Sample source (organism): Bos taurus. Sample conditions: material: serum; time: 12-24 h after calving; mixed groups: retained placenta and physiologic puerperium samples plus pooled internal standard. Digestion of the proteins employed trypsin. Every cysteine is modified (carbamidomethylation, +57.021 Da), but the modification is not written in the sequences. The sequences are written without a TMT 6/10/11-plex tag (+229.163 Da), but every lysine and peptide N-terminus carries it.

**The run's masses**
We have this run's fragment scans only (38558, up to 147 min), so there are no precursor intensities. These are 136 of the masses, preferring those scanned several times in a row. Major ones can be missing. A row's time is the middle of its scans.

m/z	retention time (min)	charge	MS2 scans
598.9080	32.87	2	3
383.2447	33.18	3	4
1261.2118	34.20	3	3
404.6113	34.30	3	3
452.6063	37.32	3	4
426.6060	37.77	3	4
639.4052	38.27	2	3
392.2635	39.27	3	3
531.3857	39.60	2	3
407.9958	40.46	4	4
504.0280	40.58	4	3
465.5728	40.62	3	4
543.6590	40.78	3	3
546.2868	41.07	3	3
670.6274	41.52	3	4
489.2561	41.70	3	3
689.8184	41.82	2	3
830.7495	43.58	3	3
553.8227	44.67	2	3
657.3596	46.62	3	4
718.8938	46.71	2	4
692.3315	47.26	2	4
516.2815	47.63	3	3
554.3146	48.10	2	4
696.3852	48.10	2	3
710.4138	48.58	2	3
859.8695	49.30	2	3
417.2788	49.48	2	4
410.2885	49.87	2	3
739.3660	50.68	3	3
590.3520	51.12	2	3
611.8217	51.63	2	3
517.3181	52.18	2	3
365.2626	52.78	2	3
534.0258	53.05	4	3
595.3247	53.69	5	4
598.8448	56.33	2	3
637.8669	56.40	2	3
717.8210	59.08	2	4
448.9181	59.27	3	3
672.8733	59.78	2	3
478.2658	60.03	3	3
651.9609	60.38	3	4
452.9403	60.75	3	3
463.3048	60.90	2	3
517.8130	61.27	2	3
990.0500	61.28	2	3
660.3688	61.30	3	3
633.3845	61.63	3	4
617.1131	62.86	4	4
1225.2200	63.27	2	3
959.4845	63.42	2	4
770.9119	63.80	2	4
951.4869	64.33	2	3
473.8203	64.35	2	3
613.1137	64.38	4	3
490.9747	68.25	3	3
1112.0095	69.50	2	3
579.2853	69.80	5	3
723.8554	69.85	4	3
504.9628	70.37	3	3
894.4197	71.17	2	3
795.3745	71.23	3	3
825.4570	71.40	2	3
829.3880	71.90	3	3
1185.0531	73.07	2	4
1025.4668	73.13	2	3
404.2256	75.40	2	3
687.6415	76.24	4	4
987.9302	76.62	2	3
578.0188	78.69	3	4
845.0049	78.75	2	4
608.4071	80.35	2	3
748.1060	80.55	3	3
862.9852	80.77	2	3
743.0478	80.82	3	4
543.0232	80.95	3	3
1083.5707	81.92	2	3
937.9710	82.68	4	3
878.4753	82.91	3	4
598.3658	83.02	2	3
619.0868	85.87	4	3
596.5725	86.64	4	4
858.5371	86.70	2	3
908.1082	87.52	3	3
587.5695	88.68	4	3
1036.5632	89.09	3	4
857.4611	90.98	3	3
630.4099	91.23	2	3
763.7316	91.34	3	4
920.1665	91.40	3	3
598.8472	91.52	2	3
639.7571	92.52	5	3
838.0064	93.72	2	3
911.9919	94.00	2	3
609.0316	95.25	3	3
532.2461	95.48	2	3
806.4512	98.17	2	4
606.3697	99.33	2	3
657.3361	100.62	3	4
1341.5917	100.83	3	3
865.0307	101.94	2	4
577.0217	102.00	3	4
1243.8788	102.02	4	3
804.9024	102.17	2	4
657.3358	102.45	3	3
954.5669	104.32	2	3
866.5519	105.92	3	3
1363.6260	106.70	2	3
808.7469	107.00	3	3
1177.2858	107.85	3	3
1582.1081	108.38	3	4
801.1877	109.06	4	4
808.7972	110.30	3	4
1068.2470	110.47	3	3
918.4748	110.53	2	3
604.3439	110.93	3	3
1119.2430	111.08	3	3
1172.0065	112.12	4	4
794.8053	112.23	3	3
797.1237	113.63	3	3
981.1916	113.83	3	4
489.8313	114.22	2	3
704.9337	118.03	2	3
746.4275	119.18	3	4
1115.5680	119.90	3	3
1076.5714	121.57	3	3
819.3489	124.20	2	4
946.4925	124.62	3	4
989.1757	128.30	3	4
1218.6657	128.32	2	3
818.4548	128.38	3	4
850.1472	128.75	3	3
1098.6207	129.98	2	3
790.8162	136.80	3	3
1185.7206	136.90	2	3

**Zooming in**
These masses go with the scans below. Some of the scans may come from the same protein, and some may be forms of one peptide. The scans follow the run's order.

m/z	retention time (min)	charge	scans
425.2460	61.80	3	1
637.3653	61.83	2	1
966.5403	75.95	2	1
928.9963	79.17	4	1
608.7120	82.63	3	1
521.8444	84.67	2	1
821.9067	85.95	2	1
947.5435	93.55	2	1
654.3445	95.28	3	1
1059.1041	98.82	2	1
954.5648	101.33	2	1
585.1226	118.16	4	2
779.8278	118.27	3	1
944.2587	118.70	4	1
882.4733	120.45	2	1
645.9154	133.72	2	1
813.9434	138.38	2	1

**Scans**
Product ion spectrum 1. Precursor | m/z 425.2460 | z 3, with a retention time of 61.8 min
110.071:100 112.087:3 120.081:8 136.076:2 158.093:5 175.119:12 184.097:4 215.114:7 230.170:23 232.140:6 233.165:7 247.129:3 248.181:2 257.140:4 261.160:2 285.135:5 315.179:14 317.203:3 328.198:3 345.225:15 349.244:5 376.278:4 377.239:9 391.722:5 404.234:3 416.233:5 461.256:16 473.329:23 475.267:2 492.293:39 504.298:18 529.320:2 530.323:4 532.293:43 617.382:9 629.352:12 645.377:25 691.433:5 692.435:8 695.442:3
Best match: SSGALHFLGR (confidence 0.99)
Source protein: Angiotensinogen (AGT, P01017)
Annotation: y1 at 175.12, y2 at 232.14, y3 at 345.23, y4 at 492.29, y5 at 629.35, y5^2 at 315.18, b1 at 317.20, b2 at 404.23, b3 at 461.26, b4 at 532.29, b5 at 645.38, b6^2 at 391.72, y1-NH3 at 158.09, y2-NH3 at 215.11, y3-NH3 at 328.20, y4-NH3 at 475.27, a4 at 504.30, a5 at 617.38, int(FL-CO) at 233.17, int(HF-CO) at 257.14, int(FL) at 261.16, int(HF) at 285.14, imm(H) at 110.07, imm(R-NH3) at 112.09, imm(F) at 120.08, tag ion at 230.17

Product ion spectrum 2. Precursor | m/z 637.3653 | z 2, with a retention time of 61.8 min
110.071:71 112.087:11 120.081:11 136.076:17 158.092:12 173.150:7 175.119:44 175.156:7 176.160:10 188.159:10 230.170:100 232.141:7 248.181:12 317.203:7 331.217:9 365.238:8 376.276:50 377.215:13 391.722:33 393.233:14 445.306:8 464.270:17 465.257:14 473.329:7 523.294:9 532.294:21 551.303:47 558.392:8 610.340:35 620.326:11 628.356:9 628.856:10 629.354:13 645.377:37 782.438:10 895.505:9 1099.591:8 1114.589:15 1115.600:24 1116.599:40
The same neutral mass as scan 1, at another charge and at about the same time. The peaks in common include scan 1's b1, b4, b5, b6^2, y1, y2 and y5.
Best match: SSGALHFLGR (confidence 0.99)
Source protein: Angiotensinogen (AGT, P01017)
Annotation: y1 at 175.12, y2 at 232.14, y5 at 629.35, b1 at 317.20, b4 at 532.29, b5 at 645.38, b6 at 782.44, b6^2 at 391.72, b7^2 at 465.26, y1-NH3 at 158.09, p-H2O^2 at 628.36, p-NH3^2 at 628.86, imm(H) at 110.07, imm(R-NH3) at 112.09, imm(F) at 120.08, tag ion at 230.17

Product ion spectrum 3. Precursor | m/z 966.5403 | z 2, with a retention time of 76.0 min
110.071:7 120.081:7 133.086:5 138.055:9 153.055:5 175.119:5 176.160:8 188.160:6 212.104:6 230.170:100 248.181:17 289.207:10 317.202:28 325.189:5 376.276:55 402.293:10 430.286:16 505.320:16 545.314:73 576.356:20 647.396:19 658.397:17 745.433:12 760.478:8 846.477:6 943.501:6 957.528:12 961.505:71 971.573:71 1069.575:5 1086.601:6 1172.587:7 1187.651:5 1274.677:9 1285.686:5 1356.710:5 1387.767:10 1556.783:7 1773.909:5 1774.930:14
Best match: SLDLSTDPNLAAEK (confidence 0.99)
Source protein: Angiotensinogen (AGT, P01017)
Annotation: y1 at 376.28, y2 at 505.32, y3 at 576.36, y4 at 647.40, y5 at 760.48, y7 at 971.57, y8 at 1086.60, y9 at 1187.65, y10 at 1274.68, y11 at 1387.77, b1 at 317.20, b2 at 430.29, b3 at 545.31, b4 at 658.40, b5 at 745.43, b6 at 846.48, b7 at 961.51, b10 at 1285.69, b11 at 1356.71, y8-NH3 at 1069.58, b7-H2O at 943.50, a1 at 289.21, a2 at 402.29, p-H2O^2 at 957.53, int(PN) at 212.10, int(PNL) at 325.19, tag ion at 230.17

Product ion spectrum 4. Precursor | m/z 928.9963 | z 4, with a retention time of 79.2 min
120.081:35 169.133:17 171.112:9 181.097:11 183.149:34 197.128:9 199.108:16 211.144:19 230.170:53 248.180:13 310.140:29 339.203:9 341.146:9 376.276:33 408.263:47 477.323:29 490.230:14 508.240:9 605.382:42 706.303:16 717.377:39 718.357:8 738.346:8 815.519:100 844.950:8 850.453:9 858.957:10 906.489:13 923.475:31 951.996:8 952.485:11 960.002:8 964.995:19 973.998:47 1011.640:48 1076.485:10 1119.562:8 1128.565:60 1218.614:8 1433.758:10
Best match: SNCDQLEKPSVETPPDPTFTPVPIQTK (confidence 0.90)
Source protein: Angiotensinogen (AGT, P01017)
Annotation: y1 at 376.28, y2 at 477.32, y3 at 605.38, y5 at 815.52, y5^2 at 408.26, y7 at 1011.64, b4 at 706.30, b7 at 1076.49, b8 at 1433.76, b8^2 at 717.38, b11^2 at 858.96, b12^2 at 923.48, b13^2 at 974.00, b16^2 at 1128.57, b13-H2O^2 at 965.00, b16-H2O^2 at 1119.56, b18-H2O^2 at 1218.61, int(PV-CO) at 169.13, int(TP-CO) at 171.11, int(TP-H2O) at 181.10, int(PI-CO) at 183.15, int(PV) at 197.13, int(TP) at 199.11, int(PI) at 211.14, int(PPD) at 310.14, int(PIQ) at 339.20, int(PPDPT) at 508.24, imm(F) at 120.08, tag ion at 230.17

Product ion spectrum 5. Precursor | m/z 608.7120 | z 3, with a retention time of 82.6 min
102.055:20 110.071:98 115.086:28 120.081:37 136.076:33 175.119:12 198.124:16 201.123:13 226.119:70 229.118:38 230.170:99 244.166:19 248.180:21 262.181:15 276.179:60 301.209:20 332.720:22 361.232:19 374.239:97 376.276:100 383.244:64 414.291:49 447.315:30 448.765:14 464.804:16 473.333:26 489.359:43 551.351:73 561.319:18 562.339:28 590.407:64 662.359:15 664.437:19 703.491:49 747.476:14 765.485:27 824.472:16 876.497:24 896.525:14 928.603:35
Best match: AIHLTMPQLTLK (confidence 0.99)
Source protein: Angiotensinogen (AGT, P01017)
Annotation: y1 at 376.28, y2 at 489.36, y3 at 590.41, y4 at 703.49, y6 at 928.60, y6^2 at 464.80, b1 at 301.21, b2 at 414.29, b3 at 551.35, b3^2 at 276.18, b4 at 664.44, b4^2 at 332.72, b5 at 765.49, b5^2 at 383.24, b6 at 896.53, b6^2 at 448.77, b8^2 at 561.32, b5-H2O at 747.48, b5-H2O^2 at 374.24, int(PQ-CO) at 198.12, int(PQ) at 226.12, imm(H) at 110.07, tag ion at 230.17

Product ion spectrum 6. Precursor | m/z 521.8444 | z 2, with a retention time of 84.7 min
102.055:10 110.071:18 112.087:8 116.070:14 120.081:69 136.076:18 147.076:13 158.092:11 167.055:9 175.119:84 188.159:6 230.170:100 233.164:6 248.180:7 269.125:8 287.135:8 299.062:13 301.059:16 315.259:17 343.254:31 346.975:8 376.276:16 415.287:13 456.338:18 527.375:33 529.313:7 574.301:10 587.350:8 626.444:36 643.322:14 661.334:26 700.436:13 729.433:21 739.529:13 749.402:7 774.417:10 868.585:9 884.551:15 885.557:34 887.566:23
Best match: LLAVLER (confidence 0.99)
Source protein: Angiotensinogen (AGT, P01017)
Annotation: y1 at 175.12, y5 at 587.35, y6 at 700.44, b1 at 343.25, b2 at 456.34, b3 at 527.38, b4 at 626.44, b5 at 739.53, y1-NH3 at 158.09, y2-NH3 at 287.14, a1 at 315.26, imm(E) at 102.06, imm(R-NH3) at 112.09, tag ion at 230.17

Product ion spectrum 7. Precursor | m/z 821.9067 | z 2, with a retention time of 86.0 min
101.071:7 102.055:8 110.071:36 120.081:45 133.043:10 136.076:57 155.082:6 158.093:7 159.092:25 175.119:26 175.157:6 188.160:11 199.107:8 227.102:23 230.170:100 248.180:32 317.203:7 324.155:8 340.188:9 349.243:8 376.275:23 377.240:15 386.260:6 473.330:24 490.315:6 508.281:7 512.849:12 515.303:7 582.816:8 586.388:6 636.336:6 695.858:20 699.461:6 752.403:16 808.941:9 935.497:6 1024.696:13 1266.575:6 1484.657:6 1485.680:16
Best match: FMQSVTGWNMGR (confidence 0.90)
Source protein: Angiotensinogen (AGT, P01017)
Annotation: y1 at 175.12, y11 at 1266.58, b1 at 377.24, b2 at 508.28, b3 at 636.34, y1-NH3 at 158.09, a1 at 349.24, imm(Q) at 101.07, imm(F) at 120.08, imm(W) at 159.09, tag ion at 230.17

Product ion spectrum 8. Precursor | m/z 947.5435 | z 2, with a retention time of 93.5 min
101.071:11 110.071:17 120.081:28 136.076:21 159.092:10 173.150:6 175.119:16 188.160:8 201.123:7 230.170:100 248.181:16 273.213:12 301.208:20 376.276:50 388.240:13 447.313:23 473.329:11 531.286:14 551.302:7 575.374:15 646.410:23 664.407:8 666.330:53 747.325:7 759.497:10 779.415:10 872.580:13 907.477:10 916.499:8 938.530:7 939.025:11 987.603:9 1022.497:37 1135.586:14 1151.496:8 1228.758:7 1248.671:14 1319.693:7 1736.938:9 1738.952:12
Best match: ASYDLQDLLAQAK (confidence 0.90)
Source protein: Angiotensinogen (AGT, P01017)
Annotation: y1 at 376.28, y2 at 447.31, y3 at 575.37, y4 at 646.41, y5 at 759.50, y6 at 872.58, y7 at 987.60, y9 at 1228.76, b1 at 301.21, b2 at 388.24, b3 at 551.30, b4 at 666.33, b5 at 779.42, b6 at 907.48, b7 at 1022.50, b8 at 1135.59, b9 at 1248.67, b10 at 1319.69, a1 at 273.21, p-H2O^2 at 938.53, p-NH3^2 at 939.03, imm(Q) at 101.07, imm(Y) at 136.08, tag ion at 230.17

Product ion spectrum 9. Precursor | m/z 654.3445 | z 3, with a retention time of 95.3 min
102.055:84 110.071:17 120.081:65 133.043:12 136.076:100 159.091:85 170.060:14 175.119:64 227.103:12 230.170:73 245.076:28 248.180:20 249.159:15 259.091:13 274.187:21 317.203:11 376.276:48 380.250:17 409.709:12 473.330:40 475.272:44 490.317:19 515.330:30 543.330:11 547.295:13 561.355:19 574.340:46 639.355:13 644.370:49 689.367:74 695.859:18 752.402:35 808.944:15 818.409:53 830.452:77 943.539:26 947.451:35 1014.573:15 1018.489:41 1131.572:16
Best match: SSAVDEEALWEQLVR (confidence 0.99)
Source protein: Angiotensinogen (AGT, P01017)
Annotation: y1 at 175.12, y2 at 274.19, y4 at 515.33, y5 at 644.37, y6 at 830.45, y7 at 943.54, y8 at 1014.57, b1 at 317.20, b3 at 475.27, b4 at 574.34, b5 at 689.37, b6 at 818.41, b7 at 947.45, b8 at 1018.49, b9 at 1131.57, int(DE) at 245.08, int(EE) at 259.09, imm(E) at 102.06, imm(W) at 159.09, tag ion at 230.17

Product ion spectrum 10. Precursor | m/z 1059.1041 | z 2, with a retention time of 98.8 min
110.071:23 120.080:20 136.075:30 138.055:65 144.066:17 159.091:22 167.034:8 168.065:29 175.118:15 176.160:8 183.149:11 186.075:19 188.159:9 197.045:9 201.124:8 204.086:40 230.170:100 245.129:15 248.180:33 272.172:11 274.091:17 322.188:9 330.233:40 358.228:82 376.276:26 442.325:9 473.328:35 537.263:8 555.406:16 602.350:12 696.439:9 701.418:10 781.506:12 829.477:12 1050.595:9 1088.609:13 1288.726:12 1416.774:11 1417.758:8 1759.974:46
Best match: QPFVQSLSSFAPITLPR (confidence 0.99)
Source protein: Angiotensinogen (AGT, P01017)
Annotation: y1 at 175.12, y2 at 272.17, y6 at 696.44, y10 at 1088.61, y12 at 1288.73, y13 at 1416.77, y16 at 1759.97, b1 at 358.23, b3 at 602.35, b4 at 701.42, b5 at 829.48, a1 at 330.23, p-NH3^2 at 1050.60, imm(F) at 120.08, tag ion at 230.17

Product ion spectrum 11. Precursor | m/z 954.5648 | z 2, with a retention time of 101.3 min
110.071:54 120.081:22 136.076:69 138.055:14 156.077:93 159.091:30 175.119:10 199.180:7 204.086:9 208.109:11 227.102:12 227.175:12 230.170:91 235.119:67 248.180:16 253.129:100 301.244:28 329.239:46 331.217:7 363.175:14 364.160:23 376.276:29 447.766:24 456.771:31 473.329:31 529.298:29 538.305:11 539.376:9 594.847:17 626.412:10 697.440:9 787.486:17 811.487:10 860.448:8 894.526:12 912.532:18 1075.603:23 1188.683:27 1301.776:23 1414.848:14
Best match: VPLSANTYLLLIQPH (confidence 0.99)
Source protein: Angiotensinogen (AGT, P01017)
Annotation: y1 at 156.08, y2 at 253.13, b1 at 329.24, b3 at 539.38, b4 at 626.41, b5 at 697.44, b6 at 811.49, b7 at 912.53, b8 at 1075.60, b9 at 1188.68, b10 at 1301.78, b11 at 1414.85, y2-H2O at 235.12, y3-H2O at 363.18, y3-NH3 at 364.16, b7-H2O at 894.53, a1 at 301.24, int(LL-CO) at 199.18, int(LL) at 227.18, imm(H) at 110.07, imm(Y) at 136.08, tag ion at 230.17

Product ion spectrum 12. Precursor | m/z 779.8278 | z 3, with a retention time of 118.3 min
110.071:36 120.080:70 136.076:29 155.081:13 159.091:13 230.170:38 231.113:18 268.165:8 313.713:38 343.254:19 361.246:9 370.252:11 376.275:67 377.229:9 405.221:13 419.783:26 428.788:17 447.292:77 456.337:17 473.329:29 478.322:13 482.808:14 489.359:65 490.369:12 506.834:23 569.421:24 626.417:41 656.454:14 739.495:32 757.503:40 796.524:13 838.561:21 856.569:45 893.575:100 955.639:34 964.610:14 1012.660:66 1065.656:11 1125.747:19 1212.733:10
Best match: LLLSTVVGLFTAPGLHLK (confidence 0.99)
Source protein: Angiotensinogen (AGT, P01017)
Annotation: y1 at 376.28, y2 at 489.36, y3 at 626.42, y3^2 at 313.71, y4 at 739.50, y4^2 at 370.25, y5 at 796.52, y6 at 893.58, y6^2 at 447.29, y7 at 964.61, y7^2 at 482.81, y8 at 1065.66, y9 at 1212.73, b1 at 343.25, b2 at 456.34, b3 at 569.42, b4 at 656.45, b5 at 757.50, b6 at 856.57, b7 at 955.64, b8 at 1012.66, b9 at 1125.75, b6-H2O at 838.56, int(PG) at 155.08, int(PGL) at 268.17, int(PGLH) at 405.22, imm(H) at 110.07, imm(F) at 120.08, tag ion at 230.17

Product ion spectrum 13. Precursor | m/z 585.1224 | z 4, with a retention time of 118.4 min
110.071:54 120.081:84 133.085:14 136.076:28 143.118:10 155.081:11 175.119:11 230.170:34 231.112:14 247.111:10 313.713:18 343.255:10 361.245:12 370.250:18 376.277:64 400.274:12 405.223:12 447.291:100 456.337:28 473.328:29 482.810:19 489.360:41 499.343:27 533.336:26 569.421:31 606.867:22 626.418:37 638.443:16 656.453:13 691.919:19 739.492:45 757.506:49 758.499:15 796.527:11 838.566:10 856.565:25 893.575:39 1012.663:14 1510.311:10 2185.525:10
The same neutral mass as scan 12, at another charge and at about the same time. Recurring here: scan 12's y3, y3^2, y4, y4^2, y5, y6, y6^2 and y7^2.
Best match: LLLSTVVGLFTAPGLHLK (confidence 0.99)
Source protein: Angiotensinogen (AGT, P01017)
Annotation: y1 at 376.28, y2 at 489.36, y3 at 626.42, y3^2 at 313.71, y4 at 739.49, y4^2 at 370.25, y5 at 796.53, y6 at 893.58, y6^2 at 447.29, y7^2 at 482.81, y8^2 at 533.34, y9^2 at 606.87, y11^2 at 691.92, b1 at 343.26, b2 at 456.34, b3 at 569.42, b4 at 656.45, b5 at 757.51, b6 at 856.57, b8 at 1012.66, b4-H2O at 638.44, b6-H2O at 838.57, int(PG) at 155.08, int(PGLH) at 405.22, imm(H) at 110.07, imm(F) at 120.08, tag ion at 230.17

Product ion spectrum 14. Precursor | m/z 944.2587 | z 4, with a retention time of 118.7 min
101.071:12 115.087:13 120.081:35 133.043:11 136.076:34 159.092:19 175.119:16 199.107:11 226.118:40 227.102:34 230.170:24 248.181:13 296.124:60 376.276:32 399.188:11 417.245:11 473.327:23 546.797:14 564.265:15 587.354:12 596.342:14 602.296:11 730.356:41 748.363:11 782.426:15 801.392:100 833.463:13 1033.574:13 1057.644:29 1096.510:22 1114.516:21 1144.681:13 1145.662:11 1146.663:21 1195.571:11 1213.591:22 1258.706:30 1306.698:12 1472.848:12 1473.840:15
Best match: ADGEQAPESVPQPAGPEALEVTLNSPFLLAVLER (confidence 0.90)
Source protein: Angiotensinogen (AGT, P01017)
Annotation: y1 at 175.12, y3 at 417.25, y5 at 587.35, y9 at 1057.64, y10 at 1144.68, y11 at 1258.71, y13 at 1472.85, b4 at 602.30, b5 at 730.36, b6 at 801.39, b9 at 1114.52, b10 at 1213.59, b9-H2O at 1096.51, b10-H2O at 1195.57, int(PE-CO) at 199.11, int(PQ) at 226.12, int(PE) at 227.10, imm(Q) at 101.07, imm(F) at 120.08, tag ion at 230.17, y13 M+1 at 1473.84

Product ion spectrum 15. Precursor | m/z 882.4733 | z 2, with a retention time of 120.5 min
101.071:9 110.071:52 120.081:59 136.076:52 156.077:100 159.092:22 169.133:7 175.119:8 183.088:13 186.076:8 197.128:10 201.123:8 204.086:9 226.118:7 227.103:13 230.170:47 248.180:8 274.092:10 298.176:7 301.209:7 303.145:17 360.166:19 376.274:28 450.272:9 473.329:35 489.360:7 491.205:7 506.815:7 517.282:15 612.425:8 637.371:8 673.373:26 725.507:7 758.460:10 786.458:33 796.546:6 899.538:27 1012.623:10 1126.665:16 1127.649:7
Best match: ASEVGLLLNFMGFH (confidence 0.99)
Source protein: Angiotensinogen (AGT, P01017)
Annotation: y1 at 156.08, y2 at 303.15, y3 at 360.17, y4 at 491.21, b1 at 301.21, b3 at 517.28, b5 at 673.37, b6 at 786.46, b7 at 899.54, b8 at 1012.62, b9 at 1126.67, a6 at 758.46, imm(H) at 110.07, imm(F) at 120.08, tag ion at 230.17

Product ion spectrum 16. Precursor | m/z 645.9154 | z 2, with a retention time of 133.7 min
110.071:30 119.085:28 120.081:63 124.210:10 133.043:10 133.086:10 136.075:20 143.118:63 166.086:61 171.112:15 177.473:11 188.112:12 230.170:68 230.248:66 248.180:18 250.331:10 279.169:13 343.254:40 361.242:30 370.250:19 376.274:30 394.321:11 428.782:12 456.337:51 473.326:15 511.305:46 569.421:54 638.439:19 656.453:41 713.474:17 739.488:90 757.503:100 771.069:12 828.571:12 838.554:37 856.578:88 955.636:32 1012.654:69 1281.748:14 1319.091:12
Relative to scan 13, the neutral mass is about 1046.64 Da lighter. Shared peaks include scan 13's b1, b2, b3, b4, b5 and b8.
Best match: LLLSTVVGLF (confidence 0.99)
Source protein: Angiotensinogen (AGT, P01017)
Annotation: y1 at 166.09, y2 at 279.17, b1 at 343.25, b2 at 456.34, b3 at 569.42, b4 at 656.45, b5 at 757.50, b7 at 955.64, b8 at 1012.65, b4-H2O at 638.44, b5-H2O at 739.49, b6-H2O at 838.55, int(GL-CO) at 143.12, int(GL) at 171.11, imm(F) at 120.08, tag ion at 230.17

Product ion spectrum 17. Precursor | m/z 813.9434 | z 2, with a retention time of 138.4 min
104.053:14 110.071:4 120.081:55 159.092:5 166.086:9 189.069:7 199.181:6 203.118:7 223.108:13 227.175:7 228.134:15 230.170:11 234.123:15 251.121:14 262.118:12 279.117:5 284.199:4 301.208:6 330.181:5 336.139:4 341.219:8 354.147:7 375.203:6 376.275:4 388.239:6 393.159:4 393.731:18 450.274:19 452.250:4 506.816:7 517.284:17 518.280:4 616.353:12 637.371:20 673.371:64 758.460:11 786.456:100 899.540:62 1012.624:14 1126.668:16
Compared with scan 15, the neutral mass is about 137.06 Da lighter. Recurring here: scan 15's b1, b3, b5, b6, b7, b8 and b9. Moved by the same mass: scan 15's y2 to 166.09 (y1 here), y3 to 223.11 (y2 here), y4 to 354.15 (y3 here).
Best match: ASEVGLLLNFMGF (confidence 0.99)
Source protein: Angiotensinogen (AGT, P01017)
Annotation: y1 at 166.09, y2 at 223.11, y3 at 354.15, b1 at 301.21, b2 at 388.24, b3 at 517.28, b4 at 616.35, b5 at 673.37, b6 at 786.46, b7 at 899.54, b8 at 1012.62, b9 at 1126.67, y3-H2O at 336.14, a6 at 758.46, int(MG) at 189.07, int(LL-CO) at 199.18, int(LL) at 227.18, int(LN) at 228.13, int(NF-CO) at 234.12, int(FM-CO) at 251.12, int(NF) at 262.12, int(FM) at 279.12, int(GLL) at 284.20, int(LLN) at 341.22, int(LNF) at 375.20, int(NFM) at 393.16, imm(M) at 104.05, imm(F) at 120.08, tag ion at 230.17

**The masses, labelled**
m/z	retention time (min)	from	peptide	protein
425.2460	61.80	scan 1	SSGALHFLGR	AGT
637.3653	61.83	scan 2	SSGALHFLGR	AGT
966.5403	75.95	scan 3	SLDLSTDPNLAAEK	AGT
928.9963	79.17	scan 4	SNCDQLEKPSVETPPDPTFTPVPIQTK	AGT
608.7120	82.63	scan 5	AIHLTMPQLTLK	AGT
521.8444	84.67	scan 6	LLAVLER	AGT
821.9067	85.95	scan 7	FMQSVTGWNMGR	AGT
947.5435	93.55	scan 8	ASYDLQDLLAQAK	AGT
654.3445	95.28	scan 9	SSAVDEEALWEQLVR	AGT
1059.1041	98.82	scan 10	QPFVQSLSSFAPITLPR	AGT
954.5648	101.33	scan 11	VPLSANTYLLLIQPH	AGT
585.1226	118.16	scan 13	LLLSTVVGLFTAPGLHLK	AGT
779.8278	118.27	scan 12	LLLSTVVGLFTAPGLHLK	AGT
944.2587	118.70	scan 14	ADGEQAPESVPQPAGPEALEVTLNSPFLLAVLER	AGT
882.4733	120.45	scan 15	ASEVGLLLNFMGFH	AGT
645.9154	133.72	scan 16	LLLSTVVGLF	AGT
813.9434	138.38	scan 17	ASEVGLLLNFMGF	AGT

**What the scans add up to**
- Scans 1, 2, 3, 4, 5, 6, 7, 8, 9, 10, 11, 12, 13, 14, 15, 16 and 17: 15 peptides of Angiotensinogen (AGT, P01017). These scans cover residues 40-81, 94-107, 193-241, 245-256, 325-339, 367-391 and 425-468 of its 476 residues.